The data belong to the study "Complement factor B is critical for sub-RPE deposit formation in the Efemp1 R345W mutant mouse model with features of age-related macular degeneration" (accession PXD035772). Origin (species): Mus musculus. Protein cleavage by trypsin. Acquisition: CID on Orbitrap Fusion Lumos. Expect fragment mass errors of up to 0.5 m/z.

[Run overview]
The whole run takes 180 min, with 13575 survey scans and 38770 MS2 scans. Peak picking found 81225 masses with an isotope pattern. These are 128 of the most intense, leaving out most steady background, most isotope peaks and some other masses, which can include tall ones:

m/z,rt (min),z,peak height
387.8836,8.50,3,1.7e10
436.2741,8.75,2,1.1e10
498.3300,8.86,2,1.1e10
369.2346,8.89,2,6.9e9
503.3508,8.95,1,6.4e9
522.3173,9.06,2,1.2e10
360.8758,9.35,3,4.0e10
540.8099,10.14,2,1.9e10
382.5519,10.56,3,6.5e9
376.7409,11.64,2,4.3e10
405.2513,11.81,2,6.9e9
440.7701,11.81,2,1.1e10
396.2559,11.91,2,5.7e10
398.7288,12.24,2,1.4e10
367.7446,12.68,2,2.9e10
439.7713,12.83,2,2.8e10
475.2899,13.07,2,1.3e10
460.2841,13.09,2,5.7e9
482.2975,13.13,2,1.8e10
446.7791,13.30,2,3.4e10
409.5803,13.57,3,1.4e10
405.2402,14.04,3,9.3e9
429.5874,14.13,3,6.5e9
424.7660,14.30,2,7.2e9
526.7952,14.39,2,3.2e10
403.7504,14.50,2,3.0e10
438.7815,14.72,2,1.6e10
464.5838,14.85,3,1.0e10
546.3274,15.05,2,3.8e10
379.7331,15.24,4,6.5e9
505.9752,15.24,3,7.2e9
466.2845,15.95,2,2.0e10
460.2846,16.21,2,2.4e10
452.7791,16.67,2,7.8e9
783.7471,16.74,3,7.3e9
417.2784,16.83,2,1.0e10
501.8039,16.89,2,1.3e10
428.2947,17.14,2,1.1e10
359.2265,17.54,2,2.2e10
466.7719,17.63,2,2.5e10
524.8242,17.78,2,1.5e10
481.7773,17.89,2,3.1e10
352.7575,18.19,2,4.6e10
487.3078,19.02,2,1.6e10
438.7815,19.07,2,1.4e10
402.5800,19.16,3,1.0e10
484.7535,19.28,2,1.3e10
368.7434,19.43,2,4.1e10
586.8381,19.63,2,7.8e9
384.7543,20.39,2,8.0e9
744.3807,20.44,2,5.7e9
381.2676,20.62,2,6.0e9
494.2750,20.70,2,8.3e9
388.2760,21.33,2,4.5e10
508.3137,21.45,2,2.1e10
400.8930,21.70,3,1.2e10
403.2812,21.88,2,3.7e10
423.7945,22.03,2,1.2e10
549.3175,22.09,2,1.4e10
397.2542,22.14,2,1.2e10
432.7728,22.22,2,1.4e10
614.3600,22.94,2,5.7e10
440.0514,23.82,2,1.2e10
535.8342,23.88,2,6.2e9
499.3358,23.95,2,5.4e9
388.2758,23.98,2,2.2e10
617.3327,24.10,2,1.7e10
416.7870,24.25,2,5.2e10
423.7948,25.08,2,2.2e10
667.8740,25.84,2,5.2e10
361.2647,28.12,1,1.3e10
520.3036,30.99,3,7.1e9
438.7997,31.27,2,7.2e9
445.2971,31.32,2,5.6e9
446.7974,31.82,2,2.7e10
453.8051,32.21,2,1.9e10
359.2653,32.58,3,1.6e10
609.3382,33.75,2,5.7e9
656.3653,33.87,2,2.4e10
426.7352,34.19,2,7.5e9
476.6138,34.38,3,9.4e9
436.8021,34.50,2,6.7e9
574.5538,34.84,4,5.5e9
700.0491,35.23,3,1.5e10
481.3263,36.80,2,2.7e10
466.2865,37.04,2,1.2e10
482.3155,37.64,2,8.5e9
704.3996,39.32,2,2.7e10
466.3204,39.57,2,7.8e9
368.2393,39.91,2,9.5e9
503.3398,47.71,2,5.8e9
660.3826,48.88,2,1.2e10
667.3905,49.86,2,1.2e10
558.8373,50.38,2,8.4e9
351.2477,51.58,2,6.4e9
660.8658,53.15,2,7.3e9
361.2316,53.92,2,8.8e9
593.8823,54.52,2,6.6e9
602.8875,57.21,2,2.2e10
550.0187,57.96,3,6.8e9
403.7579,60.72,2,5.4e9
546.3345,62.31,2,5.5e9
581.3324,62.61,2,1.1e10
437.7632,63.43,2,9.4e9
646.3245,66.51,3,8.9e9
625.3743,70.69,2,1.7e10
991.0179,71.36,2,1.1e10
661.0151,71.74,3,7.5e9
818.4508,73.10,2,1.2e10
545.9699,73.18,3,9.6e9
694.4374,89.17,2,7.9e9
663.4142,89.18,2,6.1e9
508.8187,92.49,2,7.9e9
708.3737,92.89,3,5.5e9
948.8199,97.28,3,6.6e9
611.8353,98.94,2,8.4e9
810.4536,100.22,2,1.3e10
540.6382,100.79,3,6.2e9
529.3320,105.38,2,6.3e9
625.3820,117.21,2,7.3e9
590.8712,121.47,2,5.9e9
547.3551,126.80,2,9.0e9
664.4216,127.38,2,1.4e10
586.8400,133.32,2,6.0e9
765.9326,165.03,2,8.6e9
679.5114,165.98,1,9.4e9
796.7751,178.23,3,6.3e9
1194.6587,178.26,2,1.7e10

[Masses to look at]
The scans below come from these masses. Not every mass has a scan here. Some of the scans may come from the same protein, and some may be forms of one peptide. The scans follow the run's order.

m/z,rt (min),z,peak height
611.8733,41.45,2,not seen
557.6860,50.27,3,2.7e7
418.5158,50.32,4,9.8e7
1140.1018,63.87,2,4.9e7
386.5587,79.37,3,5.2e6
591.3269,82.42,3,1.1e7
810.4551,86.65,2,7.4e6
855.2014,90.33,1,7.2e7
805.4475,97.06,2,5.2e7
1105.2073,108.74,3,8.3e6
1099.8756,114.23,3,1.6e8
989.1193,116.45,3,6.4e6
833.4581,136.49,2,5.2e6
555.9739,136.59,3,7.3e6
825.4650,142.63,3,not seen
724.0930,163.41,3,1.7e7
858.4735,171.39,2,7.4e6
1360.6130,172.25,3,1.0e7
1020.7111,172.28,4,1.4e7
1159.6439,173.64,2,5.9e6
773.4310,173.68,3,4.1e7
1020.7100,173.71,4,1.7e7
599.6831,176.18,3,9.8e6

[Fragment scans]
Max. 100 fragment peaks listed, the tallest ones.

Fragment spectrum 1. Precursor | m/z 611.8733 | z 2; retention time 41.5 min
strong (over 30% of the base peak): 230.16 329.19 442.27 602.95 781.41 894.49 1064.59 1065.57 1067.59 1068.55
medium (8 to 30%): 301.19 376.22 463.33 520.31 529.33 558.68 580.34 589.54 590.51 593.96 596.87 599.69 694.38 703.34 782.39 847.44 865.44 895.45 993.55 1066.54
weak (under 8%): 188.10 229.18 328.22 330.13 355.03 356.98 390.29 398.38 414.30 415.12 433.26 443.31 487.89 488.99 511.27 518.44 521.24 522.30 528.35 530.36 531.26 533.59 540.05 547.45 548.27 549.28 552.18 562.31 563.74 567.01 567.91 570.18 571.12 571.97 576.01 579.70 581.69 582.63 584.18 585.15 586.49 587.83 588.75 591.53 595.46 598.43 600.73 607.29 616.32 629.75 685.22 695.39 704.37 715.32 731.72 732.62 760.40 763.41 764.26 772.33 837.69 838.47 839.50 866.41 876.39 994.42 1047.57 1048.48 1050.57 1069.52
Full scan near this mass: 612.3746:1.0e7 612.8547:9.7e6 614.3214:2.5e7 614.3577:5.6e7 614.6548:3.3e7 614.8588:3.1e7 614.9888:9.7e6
Peptide: (tmt)-VISSSGSK(tmt)
Estimated probability: 99%
Protein: Microtubule-actin cross-linking factor 1, isoforms 1/2/3/4 (Macf1, Q9QXZ0)
Peak annotations: 376.22 is y1, 463.33 is y2, 520.31 is y3, 607.29 is y4, 694.38 is y5, 781.41 is y6, 894.49 is y7, 329.19 is b1, 442.27 is b2, 529.33 is b3, 616.32 is b4, 703.34 is b5, 760.40 is b6, 847.44 is b7, 763.41 is y6-H2O, 511.27 is b3-H2O, 598.43 is b4-H2O, 301.19 is a1, 414.30 is a2, 602.95 is p-H2O++, 443.31 is b2 isotope, 521.24 is y3 isotope, 530.36 is b3 isotope, 695.39 is y5 isotope, 704.37 is b5 isotope, 764.26 is y6-H2O isotope, 782.39 is y6 isotope, 895.45 is y7 isotope

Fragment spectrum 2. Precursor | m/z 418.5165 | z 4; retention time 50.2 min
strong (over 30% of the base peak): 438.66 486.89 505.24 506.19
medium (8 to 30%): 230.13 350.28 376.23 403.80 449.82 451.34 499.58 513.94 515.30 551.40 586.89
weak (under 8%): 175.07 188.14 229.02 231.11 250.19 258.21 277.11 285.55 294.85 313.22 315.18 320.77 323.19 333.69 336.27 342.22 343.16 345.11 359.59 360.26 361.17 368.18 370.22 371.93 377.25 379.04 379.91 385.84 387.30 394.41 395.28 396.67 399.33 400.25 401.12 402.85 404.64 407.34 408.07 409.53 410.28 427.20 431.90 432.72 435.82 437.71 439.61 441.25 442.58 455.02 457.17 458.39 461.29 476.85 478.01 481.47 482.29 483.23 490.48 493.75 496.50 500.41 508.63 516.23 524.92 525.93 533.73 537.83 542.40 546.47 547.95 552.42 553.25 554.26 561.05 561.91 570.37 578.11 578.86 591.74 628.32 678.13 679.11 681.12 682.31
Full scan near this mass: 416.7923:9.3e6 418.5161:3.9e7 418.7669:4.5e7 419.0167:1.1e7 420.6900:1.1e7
Peptide: (tmt)-LRAEAQQLRK(tmt)
Estimated probability: 99%
Protein: Hsp90 co-chaperone Cdc37 (Cdc37, Q61081)
Peak annotations: 376.23 is y1, 451.34 is y5++, 486.89 is y6++, 551.40 is y7++, 586.89 is y8++, 343.16 is b1, 499.58 is b2, 350.28 is b4++, 449.82 is b6++, 513.94 is b7++, 515.30 is y2-NH3, 505.24 is b7-H2O++ or b7-NH3++, 377.25 is y1 isotope, 500.41 is b2 isotope, 516.23 is y2-NH3 isotope

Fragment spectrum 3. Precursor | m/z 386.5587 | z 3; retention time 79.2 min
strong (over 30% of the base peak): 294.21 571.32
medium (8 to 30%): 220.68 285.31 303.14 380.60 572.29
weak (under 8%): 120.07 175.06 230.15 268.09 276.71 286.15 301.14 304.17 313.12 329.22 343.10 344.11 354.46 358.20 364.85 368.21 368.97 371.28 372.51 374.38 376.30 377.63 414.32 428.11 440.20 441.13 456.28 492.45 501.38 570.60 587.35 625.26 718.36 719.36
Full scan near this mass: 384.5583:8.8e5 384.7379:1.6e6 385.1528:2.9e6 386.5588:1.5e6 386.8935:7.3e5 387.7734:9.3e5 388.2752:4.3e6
Peptide: (tmt)-ILDFHQR
Estimated probability: 99%
Protein: FERM, ARHGEF and pleckstrin domain-containing protein 2 (Farp2, Q91VS8)
Peak annotations: 303.14 is y2, 440.20 is y3, 220.68 is y3++, 294.21 is y4++, 571.32 is b3, 718.36 is b4, 380.60 is p-H2O+++, 441.13 is y3 isotope, 572.29 is b3 isotope, 719.36 is b4 isotope

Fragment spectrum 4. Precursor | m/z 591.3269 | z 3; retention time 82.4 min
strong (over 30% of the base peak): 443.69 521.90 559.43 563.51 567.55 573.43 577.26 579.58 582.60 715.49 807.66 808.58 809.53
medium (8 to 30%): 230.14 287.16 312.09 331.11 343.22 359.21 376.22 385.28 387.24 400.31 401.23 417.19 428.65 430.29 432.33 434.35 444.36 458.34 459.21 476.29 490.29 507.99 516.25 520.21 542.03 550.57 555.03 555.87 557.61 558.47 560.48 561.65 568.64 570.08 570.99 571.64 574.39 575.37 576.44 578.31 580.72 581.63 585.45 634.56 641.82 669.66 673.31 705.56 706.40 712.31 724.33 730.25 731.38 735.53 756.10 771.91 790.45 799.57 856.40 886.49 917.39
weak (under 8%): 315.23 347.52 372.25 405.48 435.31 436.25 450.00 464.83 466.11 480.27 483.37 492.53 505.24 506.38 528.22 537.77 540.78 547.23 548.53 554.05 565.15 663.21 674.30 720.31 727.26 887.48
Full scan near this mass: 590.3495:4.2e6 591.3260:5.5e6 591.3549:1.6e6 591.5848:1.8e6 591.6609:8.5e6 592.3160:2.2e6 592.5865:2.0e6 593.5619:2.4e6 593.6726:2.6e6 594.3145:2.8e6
Peptide: (tmt)-IFSPPDRGPAAATSR
Estimated probability: 99%
Protein: E3 ubiquitin-protein ligase RNF123 (Rnf123, Q5XPI3)
Peak annotations: 434.35 is y4, 505.24 is y5, 576.44 is y6, 673.31 is y7, 730.25 is y8, 443.69 is y9++, 641.82 is y13++, 715.49 is y14++, 343.22 is b1, 490.29 is b2, 577.26 is b3, 521.90 is b7++, 634.56 is b10++, 705.56 is b12++, 756.10 is b13++, 799.57 is b14++, 315.23 is a1, 559.43 is b3-H2O or y6-NH3, 886.49 is y9 or b6, 585.45 is p-H2O+++, 731.38 is y8 isotope

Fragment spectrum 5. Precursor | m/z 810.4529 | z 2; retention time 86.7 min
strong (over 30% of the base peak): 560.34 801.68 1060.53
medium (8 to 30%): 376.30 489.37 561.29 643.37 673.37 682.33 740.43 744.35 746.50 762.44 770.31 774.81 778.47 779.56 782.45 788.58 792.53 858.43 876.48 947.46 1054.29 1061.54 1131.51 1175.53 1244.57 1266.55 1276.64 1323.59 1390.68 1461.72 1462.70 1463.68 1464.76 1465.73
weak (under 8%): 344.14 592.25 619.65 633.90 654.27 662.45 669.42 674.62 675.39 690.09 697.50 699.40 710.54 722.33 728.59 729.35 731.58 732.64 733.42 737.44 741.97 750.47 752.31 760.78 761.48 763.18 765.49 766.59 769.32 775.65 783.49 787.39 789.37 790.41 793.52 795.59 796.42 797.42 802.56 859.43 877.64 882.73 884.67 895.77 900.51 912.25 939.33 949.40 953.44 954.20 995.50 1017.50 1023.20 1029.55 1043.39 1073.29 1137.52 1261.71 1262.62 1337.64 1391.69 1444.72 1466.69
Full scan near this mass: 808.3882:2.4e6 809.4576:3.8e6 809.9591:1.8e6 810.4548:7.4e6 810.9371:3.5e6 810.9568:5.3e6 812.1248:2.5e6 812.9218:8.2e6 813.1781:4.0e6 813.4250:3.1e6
Peptide: (tmt)-NTDLANSDALK(tmt)
Estimated probability: 99%
Protein: Dynamin-3 (Dnm3, Q8BZ98)
Peak annotations: 376.30 is y1, 489.37 is y2, 560.34 is y3, 675.39 is y4, 762.44 is y5, 876.48 is y6, 947.46 is y7, 1175.53 is y9, 1276.64 is y10, 344.14 is b1, 673.37 is b4, 744.35 is b5, 858.43 is b6, 1131.51 is b9, 1244.57 is b10, 1043.39 is b8-NH3, 1060.53 is y8 or b8, 801.68 is p-H2O++, 561.29 is y3 isotope, 877.64 is y6 isotope

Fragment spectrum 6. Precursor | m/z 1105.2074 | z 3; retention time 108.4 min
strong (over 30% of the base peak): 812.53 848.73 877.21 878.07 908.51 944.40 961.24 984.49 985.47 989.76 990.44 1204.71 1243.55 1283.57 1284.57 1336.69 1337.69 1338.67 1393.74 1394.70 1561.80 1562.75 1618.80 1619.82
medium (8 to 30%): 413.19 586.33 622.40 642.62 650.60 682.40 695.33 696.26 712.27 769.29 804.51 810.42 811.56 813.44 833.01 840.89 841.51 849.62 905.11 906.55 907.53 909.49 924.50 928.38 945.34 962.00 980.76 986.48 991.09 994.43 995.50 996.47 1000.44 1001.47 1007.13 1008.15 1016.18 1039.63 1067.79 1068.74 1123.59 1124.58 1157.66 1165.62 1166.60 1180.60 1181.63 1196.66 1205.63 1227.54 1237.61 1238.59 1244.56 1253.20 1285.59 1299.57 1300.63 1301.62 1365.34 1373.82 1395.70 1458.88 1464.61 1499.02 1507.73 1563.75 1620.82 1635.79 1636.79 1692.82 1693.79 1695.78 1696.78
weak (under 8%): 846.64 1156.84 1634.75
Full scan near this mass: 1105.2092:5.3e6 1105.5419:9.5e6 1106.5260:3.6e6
Peptide: (tmt)-GPQGLQGQQGGVGPAGP(ox)P(ox)GEP(ox)GEP(ox)GPMGPIGSR
Estimated probability: 15%
Other contenders: (tmt)-GPQGLQGQQGGVGPAGP(ox)P(ox)GEP(ox)GEPGPM(ox)GPIGSR 10%; anything else 75%
These differ only in where the modification sits.
Protein: Collagen alpha-2(V) chain (Col5a2, Q3U962), if the peptide is right
Peak annotations (first sequence): 586.33 is y6, 984.49 is y10, 1283.57 is y13, 1695.78 is y17, 848.73 is y17++, 877.21 is y18++, 961.24 is y20++, 989.76 is y21++, 1067.79 is y23++, 682.40 is b5, 810.42 is b6, 995.50 is b8, 1123.59 is b9, 1180.60 is b10, 1237.61 is b11, 1336.69 is b12, 1393.74 is b13, 1561.80 is b15, 1618.80 is b16, 1016.18 is b20++, 1165.62 is b23++, 1299.57 is b26++, 1007.13 is b20-H2O++, 811.56 is b6 isotope, 996.47 is b8 isotope, 1124.58 is b9 isotope, 1238.59 is b11 isotope, 1337.69 is b12 isotope, 1394.70 is b13 isotope

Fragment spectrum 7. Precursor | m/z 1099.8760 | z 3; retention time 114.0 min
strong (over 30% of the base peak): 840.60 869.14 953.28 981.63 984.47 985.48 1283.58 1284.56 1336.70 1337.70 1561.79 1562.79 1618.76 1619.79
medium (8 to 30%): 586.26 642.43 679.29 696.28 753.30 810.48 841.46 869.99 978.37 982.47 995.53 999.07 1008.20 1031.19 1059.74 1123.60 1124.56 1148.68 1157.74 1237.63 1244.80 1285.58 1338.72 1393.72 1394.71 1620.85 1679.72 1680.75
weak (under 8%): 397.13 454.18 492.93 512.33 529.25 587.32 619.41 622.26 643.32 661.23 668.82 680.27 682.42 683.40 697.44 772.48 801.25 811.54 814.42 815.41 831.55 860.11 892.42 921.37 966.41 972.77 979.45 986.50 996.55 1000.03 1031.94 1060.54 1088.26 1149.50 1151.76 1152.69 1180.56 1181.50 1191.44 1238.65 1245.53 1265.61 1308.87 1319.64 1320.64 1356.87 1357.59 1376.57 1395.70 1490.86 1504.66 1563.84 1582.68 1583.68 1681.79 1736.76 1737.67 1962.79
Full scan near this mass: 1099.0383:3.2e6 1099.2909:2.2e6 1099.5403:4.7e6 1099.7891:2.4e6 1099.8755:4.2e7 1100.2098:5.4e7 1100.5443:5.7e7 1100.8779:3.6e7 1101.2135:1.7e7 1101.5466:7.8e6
Peptide: (tmt)-GPQGLQGQQGGVGPAGPP(ox)GEP(ox)GEP(ox)GPMGPIGSR
Estimated probability: 70%
Other contenders: anything else 30%
Protein: Collagen alpha-2(V) chain (Col5a2, Q3U962), if the peptide is right
Peak annotations: 529.25 is y5, 586.26 is y6, 814.42 is y8, 984.47 is y10, 1283.58 is y13, 642.43 is y13++, 1582.68 is y16, 1679.72 is y17, 840.60 is y17++, 1736.76 is y18, 869.14 is y18++, 953.28 is y20++, 981.63 is y21++, 1031.19 is y22++, 1059.74 is y23++, 1244.80 is y27++, 512.33 is b3, 682.42 is b5, 810.48 is b6, 995.53 is b8, 1123.60 is b9, 1180.56 is b10, 1237.63 is b11, 1336.70 is b12, 1490.86 is b14, 1561.79 is b15, 1618.76 is b16, 1008.20 is b20++, 1157.74 is b23++, 966.41 is y10-H2O, 1265.61 is y13-H2O, 1319.64 is b12-NH3, 999.07 is b20-H2O++, 1148.68 is b23-H2O++, 1393.72 is b13 or y30++, 587.32 is y6 isotope, 683.40 is b5 isotope, 811.54 is b6 isotope, 815.41 is y8 isotope, 985.48 is y10 isotope, 996.55 is b8 isotope, 1124.56 is b9 isotope, 1181.50 is b10 isotope, 1238.65 is b11 isotope, 1284.56 is y13 isotope, 1320.64 is b12-NH3 isotope, 1337.70 is b12 isotope, 1562.79 is b15 isotope, 1619.79 is b16 isotope, 1680.75 is y17 isotope, 1737.67 is y18 isotope

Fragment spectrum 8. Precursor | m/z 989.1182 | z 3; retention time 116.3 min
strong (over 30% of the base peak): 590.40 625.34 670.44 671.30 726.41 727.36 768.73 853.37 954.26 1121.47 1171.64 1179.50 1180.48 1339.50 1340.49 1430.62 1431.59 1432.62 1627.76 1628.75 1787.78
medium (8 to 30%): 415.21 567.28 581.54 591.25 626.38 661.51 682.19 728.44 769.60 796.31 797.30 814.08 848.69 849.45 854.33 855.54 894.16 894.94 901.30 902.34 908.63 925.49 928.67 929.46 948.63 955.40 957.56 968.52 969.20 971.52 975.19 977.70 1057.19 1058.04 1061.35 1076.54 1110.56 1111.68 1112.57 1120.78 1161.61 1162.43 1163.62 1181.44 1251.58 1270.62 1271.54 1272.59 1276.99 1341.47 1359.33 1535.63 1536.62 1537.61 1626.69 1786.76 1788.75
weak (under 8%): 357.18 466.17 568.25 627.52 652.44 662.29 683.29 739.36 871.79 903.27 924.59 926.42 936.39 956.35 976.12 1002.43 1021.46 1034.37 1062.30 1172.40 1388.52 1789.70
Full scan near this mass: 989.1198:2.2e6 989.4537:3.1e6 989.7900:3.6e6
Peptide: (tmt)-ANPITPTGEC(cam)C(cam)PVC(cam)PQTGGGDTSFGR
Estimated probability: 99%
Protein: Collagen alpha-2(V) chain (Col5a2, Q3U962)
Peak annotations: 466.17 is y4, 567.28 is y5, 682.19 is y6, 739.36 is y7, 796.31 is y8, 853.37 is y9, 954.26 is y10, 1179.50 is y12, 590.40 is y12++, 1339.50 is y13, 670.44 is y13++, 1535.63 is y15, 768.73 is y15++, 848.69 is y16++, 928.67 is y17++, 1021.46 is y19++, 1120.78 is y21++, 415.21 is b2, 625.34 is b4, 726.41 is b5, 924.59 is b7, 1110.56 is b9, 1270.62 is b10, 1430.62 is b11, 1626.69 is b13, 814.08 is b13++, 1786.76 is b14, 894.16 is b14++, 1057.19 is b17++, 936.39 is y10-H2O, 1076.54 is b18-H2O++, 626.38 is b4 isotope, 727.36 is b5 isotope, 955.40 is y10 isotope, 1340.49 is y13 isotope

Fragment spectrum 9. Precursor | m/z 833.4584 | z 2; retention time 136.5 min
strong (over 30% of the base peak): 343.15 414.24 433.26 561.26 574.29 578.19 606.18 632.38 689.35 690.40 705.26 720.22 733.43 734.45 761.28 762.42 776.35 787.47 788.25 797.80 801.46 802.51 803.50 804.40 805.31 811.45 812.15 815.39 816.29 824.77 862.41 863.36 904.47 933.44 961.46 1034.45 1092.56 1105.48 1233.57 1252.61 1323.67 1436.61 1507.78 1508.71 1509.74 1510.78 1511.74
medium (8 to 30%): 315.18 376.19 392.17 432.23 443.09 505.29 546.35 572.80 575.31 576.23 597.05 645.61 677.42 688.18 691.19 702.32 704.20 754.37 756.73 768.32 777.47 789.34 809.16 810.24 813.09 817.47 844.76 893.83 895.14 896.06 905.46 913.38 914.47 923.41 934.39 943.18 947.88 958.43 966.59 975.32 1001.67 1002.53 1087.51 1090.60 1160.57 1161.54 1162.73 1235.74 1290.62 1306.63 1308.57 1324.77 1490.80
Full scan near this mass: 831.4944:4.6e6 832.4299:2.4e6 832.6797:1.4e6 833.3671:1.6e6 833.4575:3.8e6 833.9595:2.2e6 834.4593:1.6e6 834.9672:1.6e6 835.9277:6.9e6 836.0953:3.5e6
Peptide: (tmt)-LAC(cam)MVETAQGK(tmt)
Estimated probability: 99%
Protein: ATP-dependent RNA helicase DHX29 (Dhx29, Q6PGC1)
Peak annotations: 376.19 is y1, 433.26 is y2, 561.26 is y3, 632.38 is y4, 733.43 is y5, 862.41 is y6, 961.46 is y7, 1092.56 is y8, 1252.61 is y9, 1323.67 is y10, 343.15 is b1, 414.24 is b2, 574.29 is b3, 705.26 is b4, 804.40 is b5, 933.44 is b6, 1034.45 is b7, 1105.48 is b8, 1233.57 is b9, 1290.62 is b10, 1306.63 is y10-NH3, 1087.51 is b8-H2O, 315.18 is a1, 546.35 is a3, 677.42 is a4, 824.77 is p-H2O++, 575.31 is b3 isotope, 734.45 is y5 isotope, 863.36 is y6 isotope, 934.39 is b6 isotope, 1324.77 is y10 isotope

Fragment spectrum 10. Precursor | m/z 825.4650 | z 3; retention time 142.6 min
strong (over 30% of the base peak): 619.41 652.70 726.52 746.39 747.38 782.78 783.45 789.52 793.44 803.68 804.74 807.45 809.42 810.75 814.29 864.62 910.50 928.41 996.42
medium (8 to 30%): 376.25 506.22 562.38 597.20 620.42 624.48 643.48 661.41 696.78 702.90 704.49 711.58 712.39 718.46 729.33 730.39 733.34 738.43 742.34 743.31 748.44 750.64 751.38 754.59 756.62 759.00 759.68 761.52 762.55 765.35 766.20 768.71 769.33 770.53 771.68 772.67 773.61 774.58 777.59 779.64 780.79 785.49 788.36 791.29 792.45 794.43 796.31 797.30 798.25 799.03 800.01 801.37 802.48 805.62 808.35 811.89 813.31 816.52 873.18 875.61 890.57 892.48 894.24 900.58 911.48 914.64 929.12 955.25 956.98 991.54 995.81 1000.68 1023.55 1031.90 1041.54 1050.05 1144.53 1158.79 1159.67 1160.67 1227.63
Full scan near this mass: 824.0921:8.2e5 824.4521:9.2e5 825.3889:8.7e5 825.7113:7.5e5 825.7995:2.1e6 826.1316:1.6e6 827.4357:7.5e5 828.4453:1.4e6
Peptide: (tmt)-REYVLTQQGFIYQGSVK(tmt)
Estimated probability: 99%
Protein: Protein-glutamine gamma-glutamyltransferase 2 (Tgm2, P21981)
Peak annotations: 376.25 is y1, 562.38 is y3, 619.41 is y4, 910.50 is y6, 1023.55 is y7, 1227.63 is y9, 742.34 is y11++, 890.57 is b5, 991.54 is b6, 624.48 is b8++, 652.70 is b9++, 726.52 is b10++, 782.78 is b11++, 864.62 is b12++, 928.41 is b13++, 956.98 is b14++, 1000.68 is b15++, 1050.05 is b16++, 620.42 is y4 isotope, 911.48 is y6 isotope

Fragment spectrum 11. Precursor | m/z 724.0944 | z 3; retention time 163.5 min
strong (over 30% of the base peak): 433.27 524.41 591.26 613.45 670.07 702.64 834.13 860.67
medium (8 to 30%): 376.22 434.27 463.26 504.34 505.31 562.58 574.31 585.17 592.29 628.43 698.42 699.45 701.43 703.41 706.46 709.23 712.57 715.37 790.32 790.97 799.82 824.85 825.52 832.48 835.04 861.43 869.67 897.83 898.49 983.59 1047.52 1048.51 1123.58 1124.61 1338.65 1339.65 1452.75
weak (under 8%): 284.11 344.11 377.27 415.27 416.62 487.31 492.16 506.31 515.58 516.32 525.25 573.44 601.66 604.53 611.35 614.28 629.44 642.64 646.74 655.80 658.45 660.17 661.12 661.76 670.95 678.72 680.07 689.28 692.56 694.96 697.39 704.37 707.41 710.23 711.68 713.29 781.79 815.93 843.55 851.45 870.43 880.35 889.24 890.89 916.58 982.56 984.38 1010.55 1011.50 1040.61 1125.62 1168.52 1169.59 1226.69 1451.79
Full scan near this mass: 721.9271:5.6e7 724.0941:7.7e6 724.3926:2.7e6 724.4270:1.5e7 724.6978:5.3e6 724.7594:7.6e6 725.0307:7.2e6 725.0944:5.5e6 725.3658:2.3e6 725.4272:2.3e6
Peptide: (tmt)-LQQVN(deam)GLGQGLIQSAGK(tmt)
Estimated probability: 90%
Protein: Microtubule-actin cross-linking factor 1, isoforms 1/2/3/4 (Macf1, Q9QXZ0)
Peak annotations: 376.22 is y1, 433.27 is y2, 504.34 is y3, 591.26 is y4, 832.48 is y6, 698.42 is b4, 983.59 is b7, 1040.61 is b8, 613.45 is b10++, 1338.65 is b11, 670.07 is b11++, 1451.79 is b12, 790.32 is b13++, 834.13 is b14++, 869.67 is b15++, 898.49 is b16++, 415.27 is y2-H2O, 487.31 is y3-NH3, 574.31 is y4-NH3, 701.43 is y5-H2O, 824.85 is b14-H2O++, 860.67 is b15-H2O++, 377.27 is y1 isotope, 434.27 is y2 isotope, 505.31 is y3 isotope, 592.29 is y4 isotope, 1339.65 is b11 isotope

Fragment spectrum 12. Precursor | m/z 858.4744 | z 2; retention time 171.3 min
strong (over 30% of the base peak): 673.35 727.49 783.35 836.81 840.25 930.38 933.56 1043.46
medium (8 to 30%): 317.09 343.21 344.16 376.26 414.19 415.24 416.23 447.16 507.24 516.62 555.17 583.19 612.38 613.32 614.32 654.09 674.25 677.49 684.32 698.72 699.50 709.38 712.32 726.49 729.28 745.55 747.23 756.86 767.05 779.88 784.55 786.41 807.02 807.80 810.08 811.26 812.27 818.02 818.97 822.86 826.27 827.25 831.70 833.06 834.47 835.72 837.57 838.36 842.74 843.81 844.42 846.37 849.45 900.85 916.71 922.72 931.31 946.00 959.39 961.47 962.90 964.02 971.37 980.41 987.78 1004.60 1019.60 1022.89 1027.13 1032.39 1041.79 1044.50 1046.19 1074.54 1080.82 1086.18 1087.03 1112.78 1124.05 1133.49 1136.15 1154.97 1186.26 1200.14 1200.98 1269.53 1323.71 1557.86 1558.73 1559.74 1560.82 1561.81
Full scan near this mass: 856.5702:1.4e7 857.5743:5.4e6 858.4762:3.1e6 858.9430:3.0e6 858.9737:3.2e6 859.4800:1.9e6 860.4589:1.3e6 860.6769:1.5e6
Peptide: (tmt)-YW(kyn)EAFLPEAK(tmt)
Estimated probability: 90%
Protein: Sorting nexin-1 (Snx1, Q9WV80) (or a close relative)
Peak annotations: 376.26 is y1, 447.16 is y2, 673.35 is y4, 786.41 is y5, 933.56 is y6, 1004.60 is y7, 1133.49 is y8, 1323.71 is y9, 583.19 is b2, 712.32 is b3, 783.35 is b4, 930.38 is b5, 1043.46 is b6, 1269.53 is b8, 555.17 is a2, 684.32 is a3, 849.45 is p-H2O++, 674.25 is y4 isotope, 931.31 is b5 isotope, 1044.50 is b6 isotope

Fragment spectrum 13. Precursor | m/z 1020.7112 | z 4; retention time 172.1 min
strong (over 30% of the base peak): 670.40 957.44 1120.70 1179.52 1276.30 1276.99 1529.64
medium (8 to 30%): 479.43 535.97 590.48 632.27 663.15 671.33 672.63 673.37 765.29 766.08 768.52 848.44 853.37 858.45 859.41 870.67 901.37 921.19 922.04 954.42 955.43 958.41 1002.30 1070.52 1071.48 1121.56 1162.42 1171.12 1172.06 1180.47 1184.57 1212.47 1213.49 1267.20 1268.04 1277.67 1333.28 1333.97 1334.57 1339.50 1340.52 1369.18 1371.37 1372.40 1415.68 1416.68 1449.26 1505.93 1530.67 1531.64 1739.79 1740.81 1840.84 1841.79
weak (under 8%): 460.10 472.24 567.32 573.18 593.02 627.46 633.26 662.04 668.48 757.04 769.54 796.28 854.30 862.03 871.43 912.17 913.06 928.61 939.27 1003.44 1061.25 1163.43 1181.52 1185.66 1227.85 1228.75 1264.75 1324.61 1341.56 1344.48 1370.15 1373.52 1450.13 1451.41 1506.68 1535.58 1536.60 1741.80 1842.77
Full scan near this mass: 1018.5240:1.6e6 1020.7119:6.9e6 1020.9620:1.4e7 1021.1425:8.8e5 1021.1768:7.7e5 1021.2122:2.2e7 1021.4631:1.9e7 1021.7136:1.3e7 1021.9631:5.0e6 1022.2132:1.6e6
Against scan 8, the neutral mass is about 1114.48 Da heavier. The peaks in common include scan 8's y12++, y13, y13++, y15, y15++, y16++, y17++ and y21++. Shifted by that mass, divided by the ion's charge: scan 8's b2 to 1529.64 (b11 here), b4 to 1739.79 (b13 here), b5 to 1840.84 (b14 here), b13++ to 1371.37 (b22++ here).
Peptide: (tmt)-IEC(cam)PEVLNC(cam)ANPITPTGEC(cam)C(cam)PVC(cam)PQTGGGDTSFGR
Estimated probability: 99%
Protein: Collagen alpha-2(V) chain (Col5a2, Q3U962)
Peak annotations: 567.32 is y5, 796.28 is y8, 853.37 is y9, 954.42 is y10, 1179.52 is y12, 590.48 is y12++, 1339.50 is y13, 670.40 is y13++, 1535.58 is y15, 768.52 is y15++, 848.44 is y16++, 928.61 is y17++, 1120.70 is y21++, 1171.12 is y22++, 1276.30 is y24++, 1333.28 is y25++, 1505.93 is y28++, 472.24 is b2, 632.27 is b3, 858.45 is b5, 957.44 is b6, 1070.52 is b7, 1184.57 is b8, 1344.48 is b9, 1415.68 is b10, 1529.64 is b11, 1739.79 is b13, 1840.84 is b14, 1371.37 is b22++, 1267.20 is y24-H2O++, 633.26 is b3 isotope, 854.30 is y9 isotope, 859.41 is b5 isotope, 955.43 is y10 isotope, 958.41 is b6 isotope, 1071.48 is b7 isotope, 1180.47 is y12 isotope, 1185.66 is b8 isotope, 1340.52 is y13 isotope, 1416.68 is b10 isotope, 1530.67 is b11 isotope, 1536.60 is y15 isotope, 1740.81 is b13 isotope, 1841.79 is b14 isotope

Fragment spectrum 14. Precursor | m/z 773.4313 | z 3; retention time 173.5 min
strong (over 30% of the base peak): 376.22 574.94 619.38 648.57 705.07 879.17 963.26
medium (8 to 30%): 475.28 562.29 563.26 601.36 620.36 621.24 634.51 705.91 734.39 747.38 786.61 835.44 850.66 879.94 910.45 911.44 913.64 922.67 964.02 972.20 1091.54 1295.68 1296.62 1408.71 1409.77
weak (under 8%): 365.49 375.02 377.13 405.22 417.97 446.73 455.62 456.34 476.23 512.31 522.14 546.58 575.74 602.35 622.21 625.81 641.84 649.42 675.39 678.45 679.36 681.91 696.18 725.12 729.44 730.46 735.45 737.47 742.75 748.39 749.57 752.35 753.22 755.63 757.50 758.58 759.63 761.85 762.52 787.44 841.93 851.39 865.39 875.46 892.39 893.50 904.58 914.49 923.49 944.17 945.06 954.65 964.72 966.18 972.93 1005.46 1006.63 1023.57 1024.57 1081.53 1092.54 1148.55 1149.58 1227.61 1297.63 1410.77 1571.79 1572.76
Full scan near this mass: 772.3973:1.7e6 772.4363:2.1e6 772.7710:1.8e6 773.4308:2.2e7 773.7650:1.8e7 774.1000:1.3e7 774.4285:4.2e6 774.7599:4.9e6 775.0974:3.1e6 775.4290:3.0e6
Relative to scan 10, this peptide measures about 156.10 Da lighter. The peaks in common include that scan's y1, y3, y4, y6, y7 and y9. Moved by the same mass, divided by the ion's charge: scan 10's b5 to 734.39 (b4 here), b6 to 835.44 (b5 here), b9++ to 574.94 (b8++ here), b10++ to 648.57 (b9++ here), b11++ to 705.07 (b10++ here).
Peptide: (tmt)-EYVLTQQGFIYQGSVK(tmt)
Estimated probability: 99%
Protein: Protein-glutamine gamma-glutamyltransferase 2 (Tgm2, P21981)
Peak annotations: 376.22 is y1, 475.28 is y2, 562.29 is y3, 619.38 is y4, 747.38 is y5, 910.45 is y6, 1023.57 is y7, 1227.61 is y9, 678.45 is y10++, 522.14 is b2, 734.39 is b4, 835.44 is b5, 1091.54 is b7, 1148.55 is b8, 574.94 is b8++, 1295.68 is b9, 648.57 is b9++, 1408.71 is b10, 705.07 is b10++, 1571.79 is b11, 786.61 is b11++, 850.66 is b12++, 879.17 is b13++, 922.67 is b14++, 972.20 is b15++, 601.36 is y4-H2O, 729.44 is y5-H2O, 913.64 is b14-H2O++, 963.26 is b15-H2O++, 377.13 is y1 isotope, 476.23 is y2 isotope, 563.26 is y3 isotope, 620.36 is y4 isotope, 735.45 is b4 isotope, 748.39 is y5 isotope, 911.44 is y6 isotope, 1024.57 is y7 isotope, 1092.54 is b7 isotope, 1149.58 is b8 isotope, 1296.62 is b9 isotope, 1409.77 is b10 isotope, 1572.76 is b11 isotope

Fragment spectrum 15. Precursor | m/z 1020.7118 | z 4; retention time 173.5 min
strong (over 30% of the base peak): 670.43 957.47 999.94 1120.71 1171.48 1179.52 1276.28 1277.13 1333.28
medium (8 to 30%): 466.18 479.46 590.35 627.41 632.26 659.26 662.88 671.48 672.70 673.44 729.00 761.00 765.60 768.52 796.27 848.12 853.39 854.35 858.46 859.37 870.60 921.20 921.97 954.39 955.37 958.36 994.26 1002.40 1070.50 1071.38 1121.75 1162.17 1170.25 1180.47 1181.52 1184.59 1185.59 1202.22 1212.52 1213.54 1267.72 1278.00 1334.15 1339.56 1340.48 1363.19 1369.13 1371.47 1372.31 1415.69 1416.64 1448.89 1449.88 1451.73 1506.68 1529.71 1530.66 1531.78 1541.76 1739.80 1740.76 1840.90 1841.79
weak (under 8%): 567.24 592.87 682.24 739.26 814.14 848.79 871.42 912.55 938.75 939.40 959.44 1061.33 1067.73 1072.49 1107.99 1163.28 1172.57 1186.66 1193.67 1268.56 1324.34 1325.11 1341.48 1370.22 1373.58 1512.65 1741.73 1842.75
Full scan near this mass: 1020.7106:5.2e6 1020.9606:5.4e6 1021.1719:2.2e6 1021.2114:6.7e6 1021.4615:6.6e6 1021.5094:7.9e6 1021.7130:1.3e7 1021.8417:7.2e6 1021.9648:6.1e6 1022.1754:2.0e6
Same precursor as scan 13. The peaks in common include that scan's y12++, y13, y13++, y15++, y21++, y22++, y24++ and y25++.
Peptide: (tmt)-IEC(cam)PEVLNC(cam)ANPITPTGEC(cam)C(cam)PVC(cam)PQTGGGDTSFGR
Estimated probability: 99%
Protein: Collagen alpha-2(V) chain (Col5a2, Q3U962)
Peak annotations: 466.18 is y4, 567.24 is y5, 682.24 is y6, 739.26 is y7, 796.27 is y8, 853.39 is y9, 954.39 is y10, 1179.52 is y12, 590.35 is y12++, 1339.56 is y13, 670.43 is y13++, 768.52 is y15++, 1120.71 is y21++, 1171.48 is y22++, 1276.28 is y24++, 1333.28 is y25++, 1448.89 is y27++, 632.26 is b3, 858.46 is b5, 957.47 is b6, 1070.50 is b7, 1184.59 is b8, 592.87 is b8++, 1415.69 is b10, 1529.71 is b11, 1739.80 is b13, 1840.90 is b14, 1371.47 is b22++, 939.40 is b6-H2O, 1512.65 is b11-NH3, 854.35 is y9 isotope, 859.37 is b5 isotope, 958.36 is b6 isotope, 1071.38 is b7 isotope, 1180.47 is y12 isotope, 1340.48 is y13 isotope, 1530.66 is b11 isotope, 1740.76 is b13 isotope

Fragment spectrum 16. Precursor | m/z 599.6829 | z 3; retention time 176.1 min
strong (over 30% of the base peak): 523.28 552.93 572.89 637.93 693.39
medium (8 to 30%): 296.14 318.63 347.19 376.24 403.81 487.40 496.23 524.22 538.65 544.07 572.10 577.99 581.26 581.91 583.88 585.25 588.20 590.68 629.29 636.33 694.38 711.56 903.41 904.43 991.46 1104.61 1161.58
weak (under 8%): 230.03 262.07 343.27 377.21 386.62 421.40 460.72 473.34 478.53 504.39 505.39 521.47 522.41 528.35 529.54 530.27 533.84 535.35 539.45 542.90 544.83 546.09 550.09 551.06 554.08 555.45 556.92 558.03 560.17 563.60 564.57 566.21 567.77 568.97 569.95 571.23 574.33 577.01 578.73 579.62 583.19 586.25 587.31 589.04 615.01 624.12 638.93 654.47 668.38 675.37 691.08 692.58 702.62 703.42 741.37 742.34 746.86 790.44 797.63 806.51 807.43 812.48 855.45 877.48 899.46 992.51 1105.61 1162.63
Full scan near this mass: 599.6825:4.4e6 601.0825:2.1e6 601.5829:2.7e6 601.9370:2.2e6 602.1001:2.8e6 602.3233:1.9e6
Peptide: (tmt)-GW(kyn)LTVSNIGIM(ox)K(tmt)
Estimated probability: 75%
Other contenders: anything else 25%
Protein: Dynamin-3 (Dnm3, Q8BZ98), if the peptide is right
Peak annotations: 376.24 is y1, 523.28 is y2, 636.33 is y3, 318.63 is y3++, 693.39 is y4, 347.19 is y4++, 806.51 is y5, 403.81 is y5++, 460.72 is y6++, 504.39 is y7++, 790.44 is b5, 877.48 is b6, 991.46 is b7, 496.23 is b7++, 1104.61 is b8, 552.93 is b8++, 1161.58 is b9, 581.26 is b9++, 637.93 is b10++, 711.56 is b11++, 675.37 is y4-H2O, 487.40 is b7-H2O++, 377.21 is y1 isotope, 524.22 is y2 isotope, 694.38 is y4 isotope, 992.51 is b7 isotope, 1105.61 is b8 isotope, 1162.63 is b9 isotope

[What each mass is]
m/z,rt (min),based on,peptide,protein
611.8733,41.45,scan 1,(tmt)-VISSSGSK(tmt),Macf1
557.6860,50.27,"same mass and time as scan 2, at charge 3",(tmt)-LRAEAQQLRK(tmt),Cdc37
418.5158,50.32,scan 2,(tmt)-LRAEAQQLRK(tmt),Cdc37
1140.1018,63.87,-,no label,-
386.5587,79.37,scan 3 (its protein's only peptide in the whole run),(tmt)-ILDFHQR,Farp2 (rests on one peptide)
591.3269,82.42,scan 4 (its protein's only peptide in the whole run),(tmt)-IFSPPDRGPAAATSR,Rnf123 (rests on one peptide)
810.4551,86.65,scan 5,(tmt)-NTDLANSDALK(tmt),Dnm3
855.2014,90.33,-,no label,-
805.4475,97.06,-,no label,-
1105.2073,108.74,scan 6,(tmt)-GPQGLQGQQGGVGPAGP(ox)P(ox)GEP(ox)GEP(ox)GPMGPIGSR (only a guess),"Col5a2, if the peptide is right"
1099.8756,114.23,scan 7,(tmt)-GPQGLQGQQGGVGPAGPP(ox)GEP(ox)GEP(ox)GPMGPIGSR (uncertain),"Col5a2, if the peptide is right"
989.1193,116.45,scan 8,(tmt)-ANPITPTGEC(cam)C(cam)PVC(cam)PQTGGGDTSFGR,Col5a2
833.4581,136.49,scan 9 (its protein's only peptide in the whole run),(tmt)-LAC(cam)MVETAQGK(tmt),Dhx29 (rests on one peptide)
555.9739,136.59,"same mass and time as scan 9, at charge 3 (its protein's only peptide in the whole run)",(tmt)-LAC(cam)MVETAQGK(tmt),Dhx29 (rests on one peptide)
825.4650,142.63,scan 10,(tmt)-REYVLTQQGFIYQGSVK(tmt),Tgm2
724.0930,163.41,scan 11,(tmt)-LQQVN(deam)GLGQGLIQSAGK(tmt),Macf1
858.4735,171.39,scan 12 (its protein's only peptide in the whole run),(tmt)-YW(kyn)EAFLPEAK(tmt),Snx1 (or a close relative) (rests on one peptide)
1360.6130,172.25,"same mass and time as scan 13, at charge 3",(tmt)-IEC(cam)PEVLNC(cam)ANPITPTGEC(cam)C(cam)PVC(cam)PQTGGGDTSFGR,Col5a2
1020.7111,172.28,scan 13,(tmt)-IEC(cam)PEVLNC(cam)ANPITPTGEC(cam)C(cam)PVC(cam)PQTGGGDTSFGR,Col5a2
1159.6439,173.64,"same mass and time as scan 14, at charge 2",(tmt)-EYVLTQQGFIYQGSVK(tmt),Tgm2
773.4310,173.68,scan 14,(tmt)-EYVLTQQGFIYQGSVK(tmt),Tgm2
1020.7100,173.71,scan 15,(tmt)-IEC(cam)PEVLNC(cam)ANPITPTGEC(cam)C(cam)PVC(cam)PQTGGGDTSFGR,Col5a2
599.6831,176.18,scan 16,(tmt)-GW(kyn)LTVSNIGIM(ox)K(tmt) (uncertain),"Dnm3, if the peptide is right"

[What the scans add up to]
- Scans 1 and 11: 2 peptides of Microtubule-actin cross-linking factor 1, isoforms 1/2/3/4 (Macf1, Q9QXZ0). These scans cover residues 5250-5266 and 7227-7234 of its 7354 residues.
- Scans 8, 13 and 15: 2 peptides of Collagen alpha-2(V) chain (Col5a2, Q3U962). These scans cover residues 73-107 of its 1497 residues. Scans 6 and 7 may belong here too.
- Scans 10 and 14: 2 peptides of Protein-glutamine gamma-glutamyltransferase 2 (Tgm2, P21981). These scans cover residues 157-173 of its 686 residues.